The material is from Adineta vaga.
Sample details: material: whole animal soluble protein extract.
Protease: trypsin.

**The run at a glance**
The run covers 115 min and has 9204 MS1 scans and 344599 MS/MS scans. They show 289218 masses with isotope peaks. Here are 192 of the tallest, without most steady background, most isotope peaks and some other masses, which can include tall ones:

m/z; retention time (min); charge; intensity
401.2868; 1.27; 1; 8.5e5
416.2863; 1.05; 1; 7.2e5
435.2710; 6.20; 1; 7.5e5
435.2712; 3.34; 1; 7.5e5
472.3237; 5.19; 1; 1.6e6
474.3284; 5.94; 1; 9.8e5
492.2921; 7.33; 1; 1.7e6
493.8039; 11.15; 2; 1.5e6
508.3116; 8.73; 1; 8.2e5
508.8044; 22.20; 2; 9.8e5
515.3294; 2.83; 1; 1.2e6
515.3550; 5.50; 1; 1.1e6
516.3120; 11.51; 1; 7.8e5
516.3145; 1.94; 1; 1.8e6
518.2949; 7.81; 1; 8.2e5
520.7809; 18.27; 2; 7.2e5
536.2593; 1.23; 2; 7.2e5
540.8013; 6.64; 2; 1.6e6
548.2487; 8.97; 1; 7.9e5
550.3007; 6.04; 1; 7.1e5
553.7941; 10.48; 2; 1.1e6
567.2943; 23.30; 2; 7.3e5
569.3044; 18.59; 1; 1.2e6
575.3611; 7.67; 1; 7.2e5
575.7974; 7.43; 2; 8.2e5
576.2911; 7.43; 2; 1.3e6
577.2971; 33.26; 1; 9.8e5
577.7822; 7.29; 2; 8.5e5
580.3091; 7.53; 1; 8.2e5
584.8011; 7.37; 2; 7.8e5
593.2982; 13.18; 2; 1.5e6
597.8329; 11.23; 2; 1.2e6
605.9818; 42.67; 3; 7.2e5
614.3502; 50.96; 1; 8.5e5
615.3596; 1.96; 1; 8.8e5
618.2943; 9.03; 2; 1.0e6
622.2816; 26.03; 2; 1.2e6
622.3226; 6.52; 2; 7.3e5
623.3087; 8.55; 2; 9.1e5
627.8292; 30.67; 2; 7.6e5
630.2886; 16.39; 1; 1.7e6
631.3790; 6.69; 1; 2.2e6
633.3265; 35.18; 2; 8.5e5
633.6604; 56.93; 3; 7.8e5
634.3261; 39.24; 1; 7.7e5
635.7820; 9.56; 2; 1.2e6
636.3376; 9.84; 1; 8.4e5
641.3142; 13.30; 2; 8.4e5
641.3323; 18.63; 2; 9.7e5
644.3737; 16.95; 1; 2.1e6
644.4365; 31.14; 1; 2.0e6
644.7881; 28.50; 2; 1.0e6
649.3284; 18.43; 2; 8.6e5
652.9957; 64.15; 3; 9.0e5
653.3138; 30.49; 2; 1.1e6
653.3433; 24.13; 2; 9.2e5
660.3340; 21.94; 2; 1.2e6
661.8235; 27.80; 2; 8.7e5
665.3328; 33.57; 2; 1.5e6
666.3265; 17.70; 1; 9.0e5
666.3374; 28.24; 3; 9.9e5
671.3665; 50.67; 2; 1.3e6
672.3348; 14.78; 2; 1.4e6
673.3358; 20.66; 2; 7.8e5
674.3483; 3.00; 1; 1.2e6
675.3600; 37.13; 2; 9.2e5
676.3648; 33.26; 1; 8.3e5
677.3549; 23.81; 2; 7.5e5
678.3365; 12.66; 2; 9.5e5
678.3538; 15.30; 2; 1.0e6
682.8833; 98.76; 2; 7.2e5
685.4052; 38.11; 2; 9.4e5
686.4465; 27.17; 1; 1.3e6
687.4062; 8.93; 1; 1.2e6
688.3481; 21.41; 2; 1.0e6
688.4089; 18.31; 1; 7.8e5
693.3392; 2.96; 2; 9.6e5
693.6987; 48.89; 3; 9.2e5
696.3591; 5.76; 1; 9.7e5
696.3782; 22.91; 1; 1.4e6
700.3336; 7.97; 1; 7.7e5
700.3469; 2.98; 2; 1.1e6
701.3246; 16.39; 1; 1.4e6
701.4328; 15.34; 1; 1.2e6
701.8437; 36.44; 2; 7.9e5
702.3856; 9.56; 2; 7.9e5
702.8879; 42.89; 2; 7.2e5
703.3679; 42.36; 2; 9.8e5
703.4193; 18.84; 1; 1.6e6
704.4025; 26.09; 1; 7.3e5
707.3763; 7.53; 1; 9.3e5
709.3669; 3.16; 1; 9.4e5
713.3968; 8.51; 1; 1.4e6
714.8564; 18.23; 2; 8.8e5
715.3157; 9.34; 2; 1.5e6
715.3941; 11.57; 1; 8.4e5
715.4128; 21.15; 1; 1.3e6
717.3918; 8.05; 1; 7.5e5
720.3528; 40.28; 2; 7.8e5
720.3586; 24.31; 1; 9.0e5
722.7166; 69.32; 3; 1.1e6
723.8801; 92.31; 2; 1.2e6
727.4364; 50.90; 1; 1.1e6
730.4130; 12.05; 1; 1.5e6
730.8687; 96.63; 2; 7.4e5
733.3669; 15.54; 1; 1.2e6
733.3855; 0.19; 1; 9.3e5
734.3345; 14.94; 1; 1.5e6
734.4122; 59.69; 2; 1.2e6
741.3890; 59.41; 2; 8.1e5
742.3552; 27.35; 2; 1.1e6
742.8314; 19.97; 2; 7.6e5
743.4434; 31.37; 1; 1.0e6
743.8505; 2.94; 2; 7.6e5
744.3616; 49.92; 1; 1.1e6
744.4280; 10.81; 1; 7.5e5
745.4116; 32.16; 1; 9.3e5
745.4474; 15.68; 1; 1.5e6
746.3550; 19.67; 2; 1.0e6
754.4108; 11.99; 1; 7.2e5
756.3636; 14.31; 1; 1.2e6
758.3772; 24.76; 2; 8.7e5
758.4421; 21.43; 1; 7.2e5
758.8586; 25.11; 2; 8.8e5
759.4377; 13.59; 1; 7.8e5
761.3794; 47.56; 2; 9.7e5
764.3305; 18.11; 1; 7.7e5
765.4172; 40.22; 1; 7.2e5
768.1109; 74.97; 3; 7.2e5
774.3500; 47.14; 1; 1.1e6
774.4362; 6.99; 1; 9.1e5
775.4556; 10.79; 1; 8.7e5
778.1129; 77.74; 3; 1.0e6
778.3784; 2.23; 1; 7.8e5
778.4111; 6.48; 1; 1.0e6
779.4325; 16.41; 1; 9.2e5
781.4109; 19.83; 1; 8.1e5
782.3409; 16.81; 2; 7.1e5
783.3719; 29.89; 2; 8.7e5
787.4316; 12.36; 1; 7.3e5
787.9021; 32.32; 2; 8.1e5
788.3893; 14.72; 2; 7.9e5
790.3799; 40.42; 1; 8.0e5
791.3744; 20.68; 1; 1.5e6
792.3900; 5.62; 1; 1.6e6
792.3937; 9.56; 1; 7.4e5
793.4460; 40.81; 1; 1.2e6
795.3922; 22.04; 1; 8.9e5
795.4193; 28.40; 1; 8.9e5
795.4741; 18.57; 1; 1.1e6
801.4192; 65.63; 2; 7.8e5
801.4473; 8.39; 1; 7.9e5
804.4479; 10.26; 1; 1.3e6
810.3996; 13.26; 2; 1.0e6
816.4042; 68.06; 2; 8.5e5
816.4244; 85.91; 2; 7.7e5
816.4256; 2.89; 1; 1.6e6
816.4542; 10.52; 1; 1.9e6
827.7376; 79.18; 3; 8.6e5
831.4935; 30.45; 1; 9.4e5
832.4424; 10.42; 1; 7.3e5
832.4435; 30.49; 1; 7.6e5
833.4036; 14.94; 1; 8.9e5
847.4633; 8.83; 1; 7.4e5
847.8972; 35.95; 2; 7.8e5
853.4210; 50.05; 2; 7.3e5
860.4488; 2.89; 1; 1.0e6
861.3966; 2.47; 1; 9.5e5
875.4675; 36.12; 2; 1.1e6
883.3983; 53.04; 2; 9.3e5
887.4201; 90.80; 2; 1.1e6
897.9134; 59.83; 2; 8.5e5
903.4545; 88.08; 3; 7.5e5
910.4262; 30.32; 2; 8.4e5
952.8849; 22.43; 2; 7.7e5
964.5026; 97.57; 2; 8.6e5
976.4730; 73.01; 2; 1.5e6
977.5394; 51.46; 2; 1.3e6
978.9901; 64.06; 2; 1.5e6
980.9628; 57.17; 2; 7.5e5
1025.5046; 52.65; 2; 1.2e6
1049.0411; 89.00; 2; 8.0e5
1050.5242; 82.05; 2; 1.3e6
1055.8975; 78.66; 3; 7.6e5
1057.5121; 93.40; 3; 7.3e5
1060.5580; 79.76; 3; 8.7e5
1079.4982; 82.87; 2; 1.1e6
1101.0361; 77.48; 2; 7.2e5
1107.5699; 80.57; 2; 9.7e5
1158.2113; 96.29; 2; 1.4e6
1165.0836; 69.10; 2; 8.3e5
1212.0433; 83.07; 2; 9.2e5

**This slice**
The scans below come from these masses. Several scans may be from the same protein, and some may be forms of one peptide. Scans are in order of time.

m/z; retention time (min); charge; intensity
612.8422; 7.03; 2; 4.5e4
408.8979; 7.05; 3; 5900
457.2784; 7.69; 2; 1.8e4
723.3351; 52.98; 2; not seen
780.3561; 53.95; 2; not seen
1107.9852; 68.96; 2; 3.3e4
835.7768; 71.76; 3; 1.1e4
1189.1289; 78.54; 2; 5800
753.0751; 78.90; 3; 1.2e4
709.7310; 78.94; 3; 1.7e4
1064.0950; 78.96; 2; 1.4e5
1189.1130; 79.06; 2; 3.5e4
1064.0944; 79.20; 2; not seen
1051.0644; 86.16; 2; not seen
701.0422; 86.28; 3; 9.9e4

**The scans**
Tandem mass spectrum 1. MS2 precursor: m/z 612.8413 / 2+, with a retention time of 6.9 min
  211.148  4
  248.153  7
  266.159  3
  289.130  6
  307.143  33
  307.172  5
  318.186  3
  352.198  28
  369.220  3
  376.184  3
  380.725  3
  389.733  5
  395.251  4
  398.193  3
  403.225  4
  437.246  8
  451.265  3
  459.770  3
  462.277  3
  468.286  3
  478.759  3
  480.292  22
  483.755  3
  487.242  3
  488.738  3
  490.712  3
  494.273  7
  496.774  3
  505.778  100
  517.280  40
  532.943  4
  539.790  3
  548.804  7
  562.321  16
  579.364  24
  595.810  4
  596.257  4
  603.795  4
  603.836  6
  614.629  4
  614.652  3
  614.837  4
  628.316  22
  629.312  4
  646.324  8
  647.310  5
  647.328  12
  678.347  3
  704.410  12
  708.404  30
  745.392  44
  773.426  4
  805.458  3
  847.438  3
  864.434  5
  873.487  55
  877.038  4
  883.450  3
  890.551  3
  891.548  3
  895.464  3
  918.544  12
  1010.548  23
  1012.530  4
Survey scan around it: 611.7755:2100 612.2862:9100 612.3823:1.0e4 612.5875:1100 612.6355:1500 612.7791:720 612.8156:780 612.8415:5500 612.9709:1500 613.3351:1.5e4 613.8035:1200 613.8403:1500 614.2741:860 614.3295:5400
What each peak is:
m/z 505.778: y8^2+
m/z 873.487: y7
m/z 745.392: y6
m/z 517.280: y4
m/z 307.143: y2
m/z 708.404: b6
m/z 352.198: b3
m/z 579.364: b5
m/z 1010.548: y8
m/z 628.316: y5-18
m/z 480.292: b4
m/z 562.321: y9^2+
m/z 918.544: b8
m/z 646.324: y5
m/z 437.246: y7^2+
m/z 494.273: internal HKVE
m/z 603.836: precursor-18^2+
m/z 266.159: internal HK
m/z 496.774: y8-18^2+
m/z 539.790: b9^2+
m/z 451.265: b8-17^2+
m/z 805.458: b7
m/z 459.770: b8^2+
m/z 462.277: b4-18
m/z 891.548: a8 M+1
m/z 890.551: a8
Matches:
1. TIHKVEPIC(+57.02)K, 0.50
2. TIHKVEPLC(+57.02)K, 0.50
Leucine and isoleucine cannot be told apart here.

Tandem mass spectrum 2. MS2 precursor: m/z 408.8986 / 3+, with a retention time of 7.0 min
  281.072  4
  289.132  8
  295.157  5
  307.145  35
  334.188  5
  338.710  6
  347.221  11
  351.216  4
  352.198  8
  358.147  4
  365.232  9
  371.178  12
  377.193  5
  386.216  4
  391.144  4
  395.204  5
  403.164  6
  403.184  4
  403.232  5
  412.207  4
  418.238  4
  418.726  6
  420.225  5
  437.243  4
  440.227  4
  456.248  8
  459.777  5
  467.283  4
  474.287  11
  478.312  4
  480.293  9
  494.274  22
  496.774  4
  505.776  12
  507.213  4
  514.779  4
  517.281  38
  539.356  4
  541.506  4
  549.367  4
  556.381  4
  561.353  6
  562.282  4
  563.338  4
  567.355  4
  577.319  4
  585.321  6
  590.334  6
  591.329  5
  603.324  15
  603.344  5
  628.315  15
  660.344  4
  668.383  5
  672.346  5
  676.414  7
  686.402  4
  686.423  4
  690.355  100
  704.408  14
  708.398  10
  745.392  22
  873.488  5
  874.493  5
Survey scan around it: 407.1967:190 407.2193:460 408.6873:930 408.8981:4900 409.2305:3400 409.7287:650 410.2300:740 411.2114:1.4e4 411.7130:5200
What each peak is:
m/z 517.281: y4
m/z 307.145: y2
m/z 494.274: internal HKVE
m/z 745.392: y6
m/z 628.315: y5-18
m/z 371.178: internal PIC(+57.02)
m/z 505.776: y8^2+
m/z 708.398: b6
m/z 365.232: internal HKV
m/z 480.293: b4
m/z 289.132: y2-18
m/z 352.198: b3
m/z 561.353: b5-18
m/z 459.777: b8^2+
m/z 334.188: b3-18
m/z 403.232: b7^2+
m/z 420.225: y3
m/z 874.493: y7 M+1
m/z 873.488: y7
m/z 437.243: y7^2+
m/z 478.312: internal IHKV
m/z 496.774: y8-18^2+
Matches:
1. TIHKVEPIC(+57.02)K, 0.50
2. TIHKVEPLC(+57.02)K, 0.50
Leucine and isoleucine cannot be told apart here.

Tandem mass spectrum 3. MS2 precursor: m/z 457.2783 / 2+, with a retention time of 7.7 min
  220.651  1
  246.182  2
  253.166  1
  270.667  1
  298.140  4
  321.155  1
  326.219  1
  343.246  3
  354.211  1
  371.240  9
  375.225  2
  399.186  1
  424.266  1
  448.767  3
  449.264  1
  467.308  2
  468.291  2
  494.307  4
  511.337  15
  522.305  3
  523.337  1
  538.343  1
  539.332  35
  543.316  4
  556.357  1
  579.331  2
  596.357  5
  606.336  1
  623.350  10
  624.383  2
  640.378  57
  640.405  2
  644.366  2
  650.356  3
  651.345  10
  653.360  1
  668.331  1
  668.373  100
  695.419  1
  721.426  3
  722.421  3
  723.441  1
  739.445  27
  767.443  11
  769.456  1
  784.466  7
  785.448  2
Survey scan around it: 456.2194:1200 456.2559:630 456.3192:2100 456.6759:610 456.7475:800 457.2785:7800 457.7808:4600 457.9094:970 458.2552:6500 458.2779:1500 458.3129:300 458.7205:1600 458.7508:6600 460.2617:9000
What each peak is:
m/z 668.373: b6
m/z 640.378: a6
m/z 539.332: b5
m/z 739.445: y7-18
m/z 511.337: a5
m/z 767.443: b7
m/z 651.345: b6-17
m/z 371.240: b3
m/z 298.140: internal PAE
m/z 543.316: y5
m/z 522.305: b5-17
m/z 343.246: a3
m/z 448.767: precursor-17^2+
m/z 375.225: y3
m/z 644.366: y6
m/z 246.182: y2
m/z 468.291: b4
m/z 354.211: b3-17
m/z 399.186: internal TPAE
m/z 253.166: b2-17
Matches:
1. RLTPAEVK, 0.99

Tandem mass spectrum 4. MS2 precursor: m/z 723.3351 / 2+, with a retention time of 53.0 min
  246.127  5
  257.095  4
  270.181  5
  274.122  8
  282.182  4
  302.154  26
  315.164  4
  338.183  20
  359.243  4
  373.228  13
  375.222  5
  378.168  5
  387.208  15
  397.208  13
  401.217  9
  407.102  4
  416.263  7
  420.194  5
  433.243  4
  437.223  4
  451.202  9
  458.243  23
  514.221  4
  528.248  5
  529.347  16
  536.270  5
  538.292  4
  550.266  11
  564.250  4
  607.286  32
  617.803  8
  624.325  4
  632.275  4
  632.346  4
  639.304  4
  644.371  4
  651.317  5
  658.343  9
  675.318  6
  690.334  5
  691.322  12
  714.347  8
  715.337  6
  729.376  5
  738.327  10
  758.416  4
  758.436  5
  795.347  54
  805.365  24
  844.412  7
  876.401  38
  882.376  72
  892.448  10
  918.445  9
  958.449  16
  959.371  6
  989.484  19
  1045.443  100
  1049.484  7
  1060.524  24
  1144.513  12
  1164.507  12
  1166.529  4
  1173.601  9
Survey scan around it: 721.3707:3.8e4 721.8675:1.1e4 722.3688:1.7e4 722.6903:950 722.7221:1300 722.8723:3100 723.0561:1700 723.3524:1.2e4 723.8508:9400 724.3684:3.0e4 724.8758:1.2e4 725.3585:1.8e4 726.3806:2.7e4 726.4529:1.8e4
What each peak is:
m/z 1045.443: y9
m/z 882.376: y8
m/z 795.347: y7
m/z 607.286: y5
m/z 302.154: b3
m/z 338.183: y2
m/z 1144.513: y10
m/z 550.266: y4
m/z 738.327: y6
m/z 270.181: internal GLV
m/z 690.334: b7-18
m/z 651.317: b6
m/z 433.243: internal GLVY
m/z 564.250: y10-17^2+
m/z 514.221: y9-18^2+
Matches:
1. MGLVYSGMGPDYR, 0.99

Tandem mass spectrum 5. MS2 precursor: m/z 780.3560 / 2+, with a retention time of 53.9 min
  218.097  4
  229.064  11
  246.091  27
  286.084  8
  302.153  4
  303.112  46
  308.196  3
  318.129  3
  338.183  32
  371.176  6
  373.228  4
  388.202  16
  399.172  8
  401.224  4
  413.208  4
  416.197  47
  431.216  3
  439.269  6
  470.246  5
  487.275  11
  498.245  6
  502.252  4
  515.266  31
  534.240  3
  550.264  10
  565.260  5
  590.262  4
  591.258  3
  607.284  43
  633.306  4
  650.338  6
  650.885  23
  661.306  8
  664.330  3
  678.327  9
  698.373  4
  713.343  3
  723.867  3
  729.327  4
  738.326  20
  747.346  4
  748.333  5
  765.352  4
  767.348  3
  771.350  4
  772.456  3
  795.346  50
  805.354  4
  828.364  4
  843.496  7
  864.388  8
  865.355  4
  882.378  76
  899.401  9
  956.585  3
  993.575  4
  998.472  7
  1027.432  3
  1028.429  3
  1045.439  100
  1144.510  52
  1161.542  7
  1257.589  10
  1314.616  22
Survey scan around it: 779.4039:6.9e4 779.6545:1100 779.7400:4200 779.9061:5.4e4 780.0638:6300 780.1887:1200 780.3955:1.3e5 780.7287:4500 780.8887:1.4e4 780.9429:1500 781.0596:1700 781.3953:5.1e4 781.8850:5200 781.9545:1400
Compared with scan 4, this peptide measures about 114.04 Da heavier. The peaks in common include scan 4's y2, y4, y5, y6, y7, y8, y9 and y10. Shifted by that mass: that scan's b3 to 416.197 (b4 here).
What each peak is:
m/z 1045.439: y9
m/z 882.378: y8
m/z 1144.510: y10
m/z 795.346: y7
m/z 416.197: b4
m/z 303.112: b3
m/z 607.284: y5
m/z 338.183: y2
m/z 515.266: b5
m/z 246.091: b2
m/z 1314.616: y12
m/z 738.326: y6
m/z 388.202: a4
m/z 229.064: b2-17
m/z 1257.589: y11
m/z 550.264: y4
m/z 678.327: b6
m/z 399.172: b4-17
m/z 661.306: b6-17
m/z 286.084: b3-17
m/z 650.338: a6
m/z 748.333: b7-17
m/z 771.350: precursor-18^2+
m/z 302.153: internal MGL
m/z 805.354: b8-17
m/z 590.262: y5-17
m/z 865.355: y8-17
m/z 401.224: internal MGLV
m/z 747.346: b7-18
m/z 218.097: a2
m/z 1027.432: y9-18
Matches:
1. NMGLVYSGMGPDYR, 0.99

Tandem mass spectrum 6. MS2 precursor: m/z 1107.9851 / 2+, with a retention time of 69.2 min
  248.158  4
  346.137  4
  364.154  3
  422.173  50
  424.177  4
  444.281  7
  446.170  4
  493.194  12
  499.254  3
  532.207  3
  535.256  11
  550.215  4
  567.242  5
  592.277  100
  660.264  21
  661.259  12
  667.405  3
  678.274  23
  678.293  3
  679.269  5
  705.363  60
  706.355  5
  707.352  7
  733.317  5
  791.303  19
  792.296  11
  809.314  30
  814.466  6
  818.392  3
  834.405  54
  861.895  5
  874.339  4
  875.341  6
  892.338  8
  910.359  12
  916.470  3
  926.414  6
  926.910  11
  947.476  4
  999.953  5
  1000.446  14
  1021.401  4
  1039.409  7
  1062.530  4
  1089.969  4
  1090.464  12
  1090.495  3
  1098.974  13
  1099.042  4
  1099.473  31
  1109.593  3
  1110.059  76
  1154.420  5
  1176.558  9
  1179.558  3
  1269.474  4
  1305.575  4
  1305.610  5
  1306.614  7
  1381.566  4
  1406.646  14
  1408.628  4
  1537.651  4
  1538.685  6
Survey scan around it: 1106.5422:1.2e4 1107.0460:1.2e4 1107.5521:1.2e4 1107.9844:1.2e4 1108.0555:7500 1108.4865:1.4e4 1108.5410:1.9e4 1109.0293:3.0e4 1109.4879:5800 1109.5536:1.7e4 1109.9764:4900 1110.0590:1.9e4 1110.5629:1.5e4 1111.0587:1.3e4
What each peak is:
m/z 592.277: y5
m/z 705.363: y6
m/z 834.405: y7
m/z 422.173: y3
m/z 1099.473: precursor-17^2+
m/z 809.314: b7
m/z 678.274: b6
m/z 660.264: b6-18
m/z 791.303: b7-18
m/z 1406.646: y12
m/z 1098.974: precursor-18^2+
m/z 661.259: b6-17
m/z 910.359: b8
m/z 493.194: b4
m/z 535.256: y4
m/z 792.296: b7-17
m/z 926.910: y16^2+ M+1
m/z 1176.558: y10
m/z 892.338: b8-18
m/z 1039.409: b9
m/z 1306.614: y11 M+1
m/z 926.414: y16^2+
m/z 1305.610: y11
m/z 999.953: y17^2+
m/z 1154.420: b10
m/z 861.895: y15^2+
m/z 947.476: y8
m/z 1021.401: b9-18
m/z 1381.566: b12
m/z 550.215: b5
m/z 346.137: b3-18
m/z 446.170: internal EGQM
m/z 364.154: b3
m/z 532.207: b5-18
Matches:
1. ESFEGQMTEDNIEIGIC(+57.02)DK, 0.99

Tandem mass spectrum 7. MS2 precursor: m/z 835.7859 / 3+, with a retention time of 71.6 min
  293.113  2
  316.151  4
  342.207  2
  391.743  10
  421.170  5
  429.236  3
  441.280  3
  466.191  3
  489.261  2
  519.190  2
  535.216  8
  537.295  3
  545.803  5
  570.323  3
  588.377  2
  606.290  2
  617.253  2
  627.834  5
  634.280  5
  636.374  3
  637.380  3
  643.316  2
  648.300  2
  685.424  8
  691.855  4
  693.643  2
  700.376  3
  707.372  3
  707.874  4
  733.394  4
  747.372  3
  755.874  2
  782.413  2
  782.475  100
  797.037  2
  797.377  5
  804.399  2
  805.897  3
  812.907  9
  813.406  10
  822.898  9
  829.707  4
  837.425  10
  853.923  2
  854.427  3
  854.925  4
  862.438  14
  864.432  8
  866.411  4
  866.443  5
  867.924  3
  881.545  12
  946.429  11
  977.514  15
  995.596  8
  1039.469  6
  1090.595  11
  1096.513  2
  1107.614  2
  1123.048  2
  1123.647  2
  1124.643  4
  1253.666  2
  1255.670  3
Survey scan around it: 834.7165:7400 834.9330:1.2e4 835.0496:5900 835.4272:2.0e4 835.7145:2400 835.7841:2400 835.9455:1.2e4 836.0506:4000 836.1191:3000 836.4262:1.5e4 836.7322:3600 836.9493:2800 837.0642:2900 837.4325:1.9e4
What each peak is:
m/z 782.475: y7
m/z 977.514: b8
m/z 862.438: b14^2+
m/z 881.545: y8
m/z 1090.595: b9
m/z 813.406: b13^2+ M+1
m/z 391.743: y7^2+
m/z 812.907: b13^2+
m/z 535.216: internal YEQN
m/z 995.596: y9
m/z 685.424: y6
m/z 864.432: b7
m/z 545.803: b9^2+
m/z 421.170: internal QEY
m/z 854.925: b14-17^2+ M+2
m/z 733.394: b6
m/z 691.855: b11^2+
m/z 441.280: b4
m/z 636.374: internal PPTQLV
m/z 537.295: b9-17^2+
m/z 854.427: b14-17^2+ M+1
m/z 747.372: b12-17^2+
m/z 570.323: b5
m/z 853.923: b14-17^2+
m/z 489.261: b8^2+
m/z 1253.666: b10
m/z 293.113: internal EY
m/z 755.874: b12^2+
m/z 588.377: y5
m/z 804.399: b13-17^2+
m/z 1123.647: y10
Matches:
1. K(+14.02)LGQEYMLIYEQNVPPTQLVK, 0.45
2. KLGQE(+14.02)YMLIYEQNVPPTQLVK, 0.40
Localization is not certain.

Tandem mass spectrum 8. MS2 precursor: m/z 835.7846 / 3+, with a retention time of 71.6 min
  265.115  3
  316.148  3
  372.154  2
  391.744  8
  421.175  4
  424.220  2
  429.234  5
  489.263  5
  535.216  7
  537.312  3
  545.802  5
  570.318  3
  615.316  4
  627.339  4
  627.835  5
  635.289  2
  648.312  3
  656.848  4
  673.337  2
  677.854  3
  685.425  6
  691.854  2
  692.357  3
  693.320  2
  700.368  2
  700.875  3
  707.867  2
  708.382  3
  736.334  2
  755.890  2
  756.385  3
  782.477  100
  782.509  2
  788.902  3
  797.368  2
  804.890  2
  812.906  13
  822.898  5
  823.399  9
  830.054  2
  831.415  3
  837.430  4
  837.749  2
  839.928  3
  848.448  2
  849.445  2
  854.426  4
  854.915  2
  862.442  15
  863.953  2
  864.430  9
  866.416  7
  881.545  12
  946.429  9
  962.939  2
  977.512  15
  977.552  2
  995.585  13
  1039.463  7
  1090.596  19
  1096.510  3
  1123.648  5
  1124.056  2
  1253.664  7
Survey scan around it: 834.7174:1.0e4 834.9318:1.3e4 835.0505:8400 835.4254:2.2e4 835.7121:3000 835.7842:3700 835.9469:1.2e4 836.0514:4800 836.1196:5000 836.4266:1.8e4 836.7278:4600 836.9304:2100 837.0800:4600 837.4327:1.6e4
What each peak is:
m/z 782.477: y7
m/z 1090.596: b9
m/z 862.442: b14^2+
m/z 977.512: b8
m/z 812.906: b13^2+
m/z 995.585: y9
m/z 881.545: y8
m/z 864.430: b7
m/z 391.744: y7^2+
m/z 1253.664: b10
m/z 535.216: internal YEQN
m/z 685.425: y6
m/z 1123.648: y10
m/z 627.835: b10^2+ M+1
m/z 545.802: b9^2+
m/z 489.263: b8^2+
m/z 421.175: internal YEQ
m/z 627.339: b10^2+
m/z 692.357: b11^2+ M+1
m/z 708.382: y12^2+
m/z 570.318: b5
m/z 756.385: b12^2+ M+1
m/z 691.854: b11^2+
m/z 372.154: internal EQN
m/z 755.890: b12^2+
m/z 424.220: internal PPTQ
Matches:
1. KLGQE(+14.02)YMLIYEQNVPPTQLVK, 0.65
2. K(+14.02)LGQEYMLIYEQNVPPTQLVK, 0.25
Localization is not certain.

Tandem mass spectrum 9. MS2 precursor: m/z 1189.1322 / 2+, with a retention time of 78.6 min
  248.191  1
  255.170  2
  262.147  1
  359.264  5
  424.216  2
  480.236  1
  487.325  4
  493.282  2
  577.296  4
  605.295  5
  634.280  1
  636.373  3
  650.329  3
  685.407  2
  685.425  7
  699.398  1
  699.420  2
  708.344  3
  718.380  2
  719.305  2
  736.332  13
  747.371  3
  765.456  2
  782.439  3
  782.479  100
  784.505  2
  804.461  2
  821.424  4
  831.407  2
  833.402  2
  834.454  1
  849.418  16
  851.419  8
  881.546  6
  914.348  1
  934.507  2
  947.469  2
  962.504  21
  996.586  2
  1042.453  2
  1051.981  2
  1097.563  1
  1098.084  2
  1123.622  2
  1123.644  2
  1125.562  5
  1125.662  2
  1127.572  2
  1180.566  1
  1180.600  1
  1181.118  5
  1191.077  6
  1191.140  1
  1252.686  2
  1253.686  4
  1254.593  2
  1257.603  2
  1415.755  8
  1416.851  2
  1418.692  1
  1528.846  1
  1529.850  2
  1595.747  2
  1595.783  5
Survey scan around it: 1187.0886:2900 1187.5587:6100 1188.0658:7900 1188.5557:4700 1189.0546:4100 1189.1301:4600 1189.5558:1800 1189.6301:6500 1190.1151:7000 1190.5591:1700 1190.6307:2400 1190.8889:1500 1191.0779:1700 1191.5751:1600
What each peak is:
m/z 782.479: y7
m/z 962.504: b8
m/z 849.418: b7
m/z 736.332: b6
m/z 1415.755: y12
m/z 685.425: y6
m/z 881.546: y8
m/z 605.295: b5
m/z 359.264: y3
m/z 1595.783: b13
m/z 1125.562: b9
m/z 821.424: a7
m/z 577.296: a5
m/z 487.325: y4
m/z 636.373: internal PPTQLV
m/z 708.344: a6
m/z 1123.644: y10
m/z 831.407: b7-18
m/z 719.305: b6-17
m/z 934.507: a8
m/z 1252.686: y11
m/z 1529.850: y13 M+1
m/z 424.216: b4-18
m/z 765.456: y7-17
m/z 1180.600: precursor-17^2+
m/z 1528.846: y13
Matches:
1. LGQE(+14.02)YMLIYEQNVPPTQLVK, 0.85

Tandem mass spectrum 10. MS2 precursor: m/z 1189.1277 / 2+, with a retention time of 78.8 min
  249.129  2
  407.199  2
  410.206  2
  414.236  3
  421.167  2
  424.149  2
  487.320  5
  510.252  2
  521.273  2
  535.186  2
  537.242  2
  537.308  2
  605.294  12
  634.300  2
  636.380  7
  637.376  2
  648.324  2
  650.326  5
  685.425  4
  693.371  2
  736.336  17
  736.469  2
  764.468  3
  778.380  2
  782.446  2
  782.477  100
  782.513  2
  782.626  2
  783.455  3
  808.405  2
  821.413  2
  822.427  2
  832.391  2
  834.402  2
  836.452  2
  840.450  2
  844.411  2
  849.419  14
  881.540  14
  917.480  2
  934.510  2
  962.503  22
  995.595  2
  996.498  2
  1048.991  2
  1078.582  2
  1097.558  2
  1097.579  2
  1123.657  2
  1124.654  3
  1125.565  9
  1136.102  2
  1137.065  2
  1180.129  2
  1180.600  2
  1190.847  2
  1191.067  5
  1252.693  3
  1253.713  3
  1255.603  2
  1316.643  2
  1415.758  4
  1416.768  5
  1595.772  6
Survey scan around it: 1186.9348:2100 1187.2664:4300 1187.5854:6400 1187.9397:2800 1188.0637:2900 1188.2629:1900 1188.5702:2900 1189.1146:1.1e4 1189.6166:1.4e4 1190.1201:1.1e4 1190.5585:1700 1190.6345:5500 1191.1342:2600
Same precursor as scan 9 and at about the same time. Shared peaks include that scan's b13, y4, y6, y7, y8, y10, y11 and y12.
What each peak is:
m/z 782.477: y7
m/z 962.503: b8
m/z 736.336: b6
m/z 849.419: b7
m/z 881.540: y8
m/z 605.294: b5
m/z 1125.565: b9
m/z 1595.772: b13
m/z 487.320: y4
m/z 1416.768: y12 M+1
m/z 685.425: y6
m/z 1415.758: y12
m/z 1252.693: y11
m/z 764.468: y7-18
m/z 995.595: y9
m/z 934.510: a8
m/z 1123.657: y10
m/z 537.308: internal PPTQL
m/z 1180.129: precursor-18^2+
m/z 832.391: b7-17
m/z 1097.579: a9
Matches:
1. LGQE(+14.02)YMLIYEQNVPPTQLVK, 0.75

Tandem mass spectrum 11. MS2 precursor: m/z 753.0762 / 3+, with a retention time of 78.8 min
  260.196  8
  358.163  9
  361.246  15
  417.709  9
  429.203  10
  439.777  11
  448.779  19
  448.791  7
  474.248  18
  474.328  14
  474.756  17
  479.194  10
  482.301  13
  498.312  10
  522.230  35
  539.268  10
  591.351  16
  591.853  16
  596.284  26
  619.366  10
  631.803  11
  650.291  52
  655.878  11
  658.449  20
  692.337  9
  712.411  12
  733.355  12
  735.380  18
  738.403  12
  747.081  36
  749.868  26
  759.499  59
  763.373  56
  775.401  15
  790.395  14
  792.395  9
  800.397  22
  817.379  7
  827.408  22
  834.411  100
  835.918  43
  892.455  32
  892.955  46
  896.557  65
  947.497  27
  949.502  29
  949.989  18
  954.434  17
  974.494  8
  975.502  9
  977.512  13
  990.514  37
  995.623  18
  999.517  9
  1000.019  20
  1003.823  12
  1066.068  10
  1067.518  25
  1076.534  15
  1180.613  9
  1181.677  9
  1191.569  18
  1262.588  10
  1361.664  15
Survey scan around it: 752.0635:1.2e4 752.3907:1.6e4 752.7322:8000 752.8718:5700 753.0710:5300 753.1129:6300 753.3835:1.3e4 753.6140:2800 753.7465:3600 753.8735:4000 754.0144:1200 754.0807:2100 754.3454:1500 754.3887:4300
What each peak is:
m/z 834.411: b7
m/z 896.557: y8
m/z 759.499: y7
m/z 763.373: b6
m/z 650.291: b5
m/z 892.955: b16^2+ M+1
m/z 835.918: b15^2+
m/z 990.514: b18-18^2+
m/z 747.081: precursor-18^3+
m/z 522.230: b4
m/z 892.455: b16^2+
m/z 947.497: b8
m/z 596.284: b10^2+
m/z 749.868: b13^2+
m/z 827.408: b15-17^2+
m/z 800.397: b14^2+
m/z 658.449: y6
m/z 1000.019: b18^2+ M+1
m/z 448.779: y8^2+
m/z 735.380: a6
m/z 995.623: y9
m/z 1191.569: b10
m/z 474.248: b8^2+
m/z 591.853: y11^2+ M+1
m/z 591.351: y11^2+
m/z 1361.664: b12
m/z 1076.534: b9
m/z 361.246: y3
m/z 474.328: y4
m/z 712.411: y13^2+
m/z 655.878: y12^2+
m/z 439.777: y8-18^2+
m/z 631.803: b11^2+
m/z 1262.588: b11
m/z 498.312: y9^2+
m/z 999.517: b18^2+
m/z 358.163: internal LED
m/z 1181.677: y11
m/z 417.709: b7^2+
m/z 260.196: y2
m/z 817.379: b7-17
Matches:
1. RYSDQLALEDAVHTAILTLK, 0.99

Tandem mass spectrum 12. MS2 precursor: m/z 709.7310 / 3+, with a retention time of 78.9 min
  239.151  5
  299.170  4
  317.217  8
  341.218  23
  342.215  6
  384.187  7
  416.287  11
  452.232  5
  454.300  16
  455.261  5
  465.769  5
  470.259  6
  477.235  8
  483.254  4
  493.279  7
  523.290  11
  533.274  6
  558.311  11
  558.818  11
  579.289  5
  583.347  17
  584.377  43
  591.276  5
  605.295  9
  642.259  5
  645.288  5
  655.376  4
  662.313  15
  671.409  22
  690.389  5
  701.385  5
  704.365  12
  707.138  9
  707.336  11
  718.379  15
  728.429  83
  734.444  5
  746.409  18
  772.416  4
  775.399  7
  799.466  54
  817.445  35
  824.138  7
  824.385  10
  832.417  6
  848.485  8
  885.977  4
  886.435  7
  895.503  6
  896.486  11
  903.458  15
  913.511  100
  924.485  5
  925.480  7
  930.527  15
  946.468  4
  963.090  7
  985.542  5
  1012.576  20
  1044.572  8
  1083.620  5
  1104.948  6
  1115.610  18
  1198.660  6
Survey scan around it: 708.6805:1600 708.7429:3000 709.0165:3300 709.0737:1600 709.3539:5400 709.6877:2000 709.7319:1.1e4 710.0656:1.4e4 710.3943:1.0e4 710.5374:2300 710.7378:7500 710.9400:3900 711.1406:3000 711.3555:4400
What each peak is:
m/z 913.511: y10
m/z 728.429: y8
m/z 799.466: y9
m/z 584.377: y6
m/z 817.445: b7
m/z 341.218: b3
m/z 671.409: y7
m/z 1012.576: y11
m/z 746.409: b6
m/z 1115.610: b10
m/z 583.347: b5
m/z 454.300: b4
m/z 930.527: b8
m/z 416.287: y4
m/z 896.486: y10-17
m/z 1044.572: b9
m/z 477.235: internal IEYA
m/z 317.217: y3
m/z 895.503: y10-18
m/z 470.259: internal VQIE
m/z 1083.620: y12
m/z 299.170: internal ALN
Matches:
1. LVQIEYALNAVNAGSPAVGIK, 0.99

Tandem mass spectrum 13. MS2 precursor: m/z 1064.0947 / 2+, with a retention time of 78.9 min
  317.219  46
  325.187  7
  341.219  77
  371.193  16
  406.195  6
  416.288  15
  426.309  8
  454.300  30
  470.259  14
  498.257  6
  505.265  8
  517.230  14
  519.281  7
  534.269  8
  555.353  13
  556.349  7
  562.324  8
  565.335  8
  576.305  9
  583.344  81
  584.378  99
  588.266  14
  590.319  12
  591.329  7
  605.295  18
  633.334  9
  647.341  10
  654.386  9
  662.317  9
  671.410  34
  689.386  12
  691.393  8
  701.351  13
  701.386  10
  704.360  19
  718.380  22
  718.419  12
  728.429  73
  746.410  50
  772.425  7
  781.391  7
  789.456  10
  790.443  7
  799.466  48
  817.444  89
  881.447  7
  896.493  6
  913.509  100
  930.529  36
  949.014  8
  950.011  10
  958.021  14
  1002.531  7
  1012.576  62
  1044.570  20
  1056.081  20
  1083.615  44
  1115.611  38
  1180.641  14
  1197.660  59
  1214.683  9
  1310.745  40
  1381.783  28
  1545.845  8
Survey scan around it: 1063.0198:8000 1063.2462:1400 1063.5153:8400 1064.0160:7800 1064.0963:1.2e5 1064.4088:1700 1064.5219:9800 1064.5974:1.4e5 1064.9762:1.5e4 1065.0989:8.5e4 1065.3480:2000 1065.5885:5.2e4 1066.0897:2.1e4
Same neutral mass as scan 12, in a different charge state and at about the same time. The peaks in common include that scan's y4, y6, y7, y8, y9, y10, y11 and y12.
What each peak is:
m/z 913.509: y10
m/z 584.378: y6
m/z 817.444: b7
m/z 583.344: b5
m/z 341.219: b3
m/z 728.429: y8
m/z 1012.576: y11
m/z 1197.660: y13
m/z 746.410: b6
m/z 799.466: y9
m/z 317.219: y3
m/z 1083.615: y12
m/z 1310.745: y14
m/z 1115.611: b10
m/z 930.529: b8
m/z 671.410: y7
m/z 454.300: b4
m/z 1381.783: y15
m/z 1044.570: b9
m/z 371.193: internal QIE
m/z 416.288: y4
m/z 470.259: internal VQIE
m/z 958.021: y19^2+
m/z 1180.641: y13-17
m/z 555.353: a5
m/z 789.456: a7
m/z 1214.683: b11
m/z 654.386: y7-17
m/z 565.335: b5-18
m/z 426.309: a4
m/z 691.393: y15^2+
m/z 949.014: y19-18^2+
m/z 325.187: internal PAVG
m/z 896.493: y10-17
m/z 406.195: internal IEY
Matches:
1. LVQIEYALNAVNAGSPAVGIK, 0.99

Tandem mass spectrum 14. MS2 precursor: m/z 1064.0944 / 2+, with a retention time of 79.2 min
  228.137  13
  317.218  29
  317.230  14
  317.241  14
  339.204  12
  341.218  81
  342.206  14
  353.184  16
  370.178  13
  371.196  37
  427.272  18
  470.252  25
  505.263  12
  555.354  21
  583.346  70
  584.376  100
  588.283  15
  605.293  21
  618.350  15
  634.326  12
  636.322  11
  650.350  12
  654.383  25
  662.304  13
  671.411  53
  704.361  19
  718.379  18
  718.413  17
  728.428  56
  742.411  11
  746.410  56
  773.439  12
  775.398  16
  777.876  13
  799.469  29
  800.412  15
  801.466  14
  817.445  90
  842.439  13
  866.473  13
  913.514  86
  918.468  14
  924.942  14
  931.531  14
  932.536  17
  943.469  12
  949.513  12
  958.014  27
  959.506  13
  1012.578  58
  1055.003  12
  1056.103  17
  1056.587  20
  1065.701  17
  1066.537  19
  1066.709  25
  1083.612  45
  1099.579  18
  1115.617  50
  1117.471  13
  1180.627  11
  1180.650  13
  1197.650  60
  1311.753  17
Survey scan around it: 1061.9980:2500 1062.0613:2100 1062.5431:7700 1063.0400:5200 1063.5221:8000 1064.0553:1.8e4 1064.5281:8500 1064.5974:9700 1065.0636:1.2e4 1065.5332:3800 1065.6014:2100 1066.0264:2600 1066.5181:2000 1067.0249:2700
The same precursor as scan 13 and at about the same time. Recurring here: scan 13's y7, y8, y9, y10, y11, y12, y13 and y19^2+.
What each peak is:
m/z 584.376: y6
m/z 817.445: b7
m/z 913.514: y10
m/z 341.218: b3
m/z 583.346: b5
m/z 1197.650: y13
m/z 1012.578: y11
m/z 746.410: b6
m/z 728.428: y8
m/z 671.411: y7
m/z 1115.617: b10
m/z 1083.612: y12
m/z 799.469: y9
m/z 317.218: y3
m/z 958.014: y19^2+
m/z 654.383: y7-17
m/z 555.354: a5
m/z 718.413: a6
m/z 800.412: b7-17
m/z 949.513: y19-17^2+
m/z 1180.627: y13-17
Matches:
1. LVQIEYALNAVNAGSPAVGIK, 0.99

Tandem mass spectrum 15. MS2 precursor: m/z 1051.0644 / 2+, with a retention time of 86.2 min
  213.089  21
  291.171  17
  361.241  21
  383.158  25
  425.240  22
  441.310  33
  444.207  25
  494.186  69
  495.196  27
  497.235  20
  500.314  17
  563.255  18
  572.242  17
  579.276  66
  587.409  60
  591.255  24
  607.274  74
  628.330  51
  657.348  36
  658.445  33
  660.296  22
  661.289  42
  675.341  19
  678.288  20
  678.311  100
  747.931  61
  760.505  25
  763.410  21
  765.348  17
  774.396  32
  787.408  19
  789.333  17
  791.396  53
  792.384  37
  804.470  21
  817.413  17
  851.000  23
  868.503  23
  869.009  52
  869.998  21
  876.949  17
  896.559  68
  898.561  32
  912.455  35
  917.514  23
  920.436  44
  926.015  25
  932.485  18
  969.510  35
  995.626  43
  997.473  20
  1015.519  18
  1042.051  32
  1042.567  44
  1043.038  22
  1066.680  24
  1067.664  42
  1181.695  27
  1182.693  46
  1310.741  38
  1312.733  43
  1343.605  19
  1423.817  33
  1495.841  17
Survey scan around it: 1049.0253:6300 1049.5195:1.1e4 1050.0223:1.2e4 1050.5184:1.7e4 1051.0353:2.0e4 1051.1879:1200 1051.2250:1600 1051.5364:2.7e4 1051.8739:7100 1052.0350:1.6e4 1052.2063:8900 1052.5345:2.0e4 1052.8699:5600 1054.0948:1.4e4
Against scan 11, this peptide measures about 156.09 Da lighter. Recurring here: that scan's y3, y6, y8, y9 and y11. Shifted by that mass: scan 11's b5 to 494.186 (b4 here), b6 to 607.274 (b5 here), b7 to 678.311 (b6 here), b8 to 791.396 (b7 here), b9 to 920.436 (b8 here).
What each peak is:
m/z 678.311: b6
m/z 607.274: b5
m/z 494.186: b4
m/z 896.559: y8
m/z 579.276: a5
m/z 747.931: y14^2+
m/z 587.409: y5
m/z 791.396: b7
m/z 920.436: b8
m/z 995.626: y9
m/z 661.289: b6-17
m/z 1310.741: y12
m/z 912.455: b17-18^2+
m/z 969.510: b18-17^2+
m/z 441.310: internal ILTL
m/z 658.445: y6
m/z 1423.817: y13
m/z 1042.051: precursor-18^2+
m/z 1181.695: y11
m/z 926.015: y17^2+
m/z 444.207: internal SDQL
m/z 868.503: y16^2+
m/z 917.514: y17-17^2+
m/z 660.296: b6-18
m/z 361.241: y3
m/z 804.470: y15^2+
Matches:
1. YSDQLALEDAVHTAILTLK, 0.99

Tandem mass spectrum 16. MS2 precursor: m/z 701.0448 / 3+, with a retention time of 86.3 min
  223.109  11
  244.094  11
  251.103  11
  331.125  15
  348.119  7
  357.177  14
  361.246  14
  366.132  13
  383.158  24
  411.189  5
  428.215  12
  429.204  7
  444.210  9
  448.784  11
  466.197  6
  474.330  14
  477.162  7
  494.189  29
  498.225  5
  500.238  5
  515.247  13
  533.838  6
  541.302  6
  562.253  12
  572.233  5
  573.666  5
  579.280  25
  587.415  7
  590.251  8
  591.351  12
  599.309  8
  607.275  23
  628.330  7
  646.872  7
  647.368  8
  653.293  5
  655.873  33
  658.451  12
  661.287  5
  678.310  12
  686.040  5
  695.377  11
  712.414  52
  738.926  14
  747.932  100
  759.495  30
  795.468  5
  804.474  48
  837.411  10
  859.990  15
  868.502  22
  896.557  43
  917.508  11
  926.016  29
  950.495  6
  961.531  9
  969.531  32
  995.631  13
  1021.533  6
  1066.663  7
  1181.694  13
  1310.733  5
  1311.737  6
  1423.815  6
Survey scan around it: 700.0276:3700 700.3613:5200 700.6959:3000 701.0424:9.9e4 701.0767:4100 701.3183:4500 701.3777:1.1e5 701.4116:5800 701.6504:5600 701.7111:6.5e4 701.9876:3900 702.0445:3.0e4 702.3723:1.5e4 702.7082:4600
The same neutral mass as scan 15, at another charge and at about the same time. The peaks in common include that scan's y9, y11, y12, y13, y14^2+, y15^2+, y16^2+ and y17^2+.
What each peak is:
m/z 747.932: y14^2+
m/z 712.414: y13^2+
m/z 804.474: y15^2+
m/z 896.557: y8
m/z 655.873: y12^2+
m/z 969.531: y18^2+
m/z 759.495: y7
m/z 494.189: b4
m/z 926.016: y17^2+
m/z 579.280: a5
m/z 607.275: b5
m/z 868.502: y16^2+
m/z 331.125: internal SDQ
m/z 859.990: y16-17^2+
m/z 474.330: y4
m/z 361.246: y3
m/z 357.177: internal DQL
m/z 738.926: y14-18^2+
m/z 995.631: y9
m/z 1181.694: y11
m/z 366.132: b3
m/z 678.310: b6
m/z 428.215: internal DQLA
m/z 591.351: y11^2+
m/z 658.451: y6
m/z 244.094: internal DQ
m/z 917.508: y17-17^2+
m/z 251.103: b2
m/z 695.377: precursor-17^3+
m/z 223.109: a2
m/z 448.784: y8^2+
m/z 444.210: internal SDQL
m/z 590.251: b5-17
m/z 647.368: y12-18^2+ M+1
m/z 587.415: y5
m/z 477.162: b4-17
m/z 1066.663: y10
m/z 348.119: b3-18
m/z 646.872: y12-18^2+
m/z 1311.737: y12 M+1
m/z 533.838: y10^2+
m/z 466.197: a4
m/z 1423.815: y13
m/z 661.287: b6-17
m/z 795.468: y15-18^2+
m/z 1310.733: y12
Matches:
1. YSDQLALEDAVHTAILTLK, 0.99

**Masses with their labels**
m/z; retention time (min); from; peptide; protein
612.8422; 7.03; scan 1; TIHKVEPIC(+57.02)K (I or L uncertain); Proteasome subunit alpha type (A0A814ZN15)
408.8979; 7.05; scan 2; TIHKVEPIC(+57.02)K (I or L uncertain); Proteasome subunit alpha type (A0A814ZN15)
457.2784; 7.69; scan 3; RLTPAEVK; Proteasome subunit alpha type (A0A814ZN15)
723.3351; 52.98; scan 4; MGLVYSGMGPDYR; Proteasome subunit alpha type (A0A814ZN15)
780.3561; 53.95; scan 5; NMGLVYSGMGPDYR; Proteasome subunit alpha type (A0A814ZN15)
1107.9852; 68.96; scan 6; ESFEGQMTEDNIEIGIC(+57.02)DK; Proteasome subunit alpha type (A0A814ZN15)
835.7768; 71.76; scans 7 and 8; KLGQE(+14.02)YMLIYEQNVPPTQLVK (site uncertain); Proteasome subunit alpha type (A0A814ZN15)
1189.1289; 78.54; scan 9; LGQE(+14.02)YMLIYEQNVPPTQLVK; Proteasome subunit alpha type (A0A814ZN15)
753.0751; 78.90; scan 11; RYSDQLALEDAVHTAILTLK; Proteasome subunit alpha type (A0A814ZN15)
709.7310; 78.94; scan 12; LVQIEYALNAVNAGSPAVGIK; Proteasome subunit alpha type (A0A814ZN15)
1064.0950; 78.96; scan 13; LVQIEYALNAVNAGSPAVGIK; Proteasome subunit alpha type (A0A814ZN15)
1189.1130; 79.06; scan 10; LGQE(+14.02)YMLIYEQNVPPTQLVK (uncertain); Proteasome subunit alpha type (A0A814ZN15), if the peptide is right
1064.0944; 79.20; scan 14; LVQIEYALNAVNAGSPAVGIK; Proteasome subunit alpha type (A0A814ZN15)
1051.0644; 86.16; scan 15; YSDQLALEDAVHTAILTLK; Proteasome subunit alpha type (A0A814ZN15)
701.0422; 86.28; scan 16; YSDQLALEDAVHTAILTLK; Proteasome subunit alpha type (A0A814ZN15)

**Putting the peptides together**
- Scans 1, 2, 3, 4, 5, 6, 7, 8, 9, 11, 12, 13, 14, 15 and 16: 10 peptides of Proteasome subunit alpha type (JYZ213_LOCUS29238, A0A814ZN15, Adineta steineri). These scans cover residues 18-38, 60-83, 91-111, 206-244 and 249-256 of its 263 residues. Scan 10 may belong here too.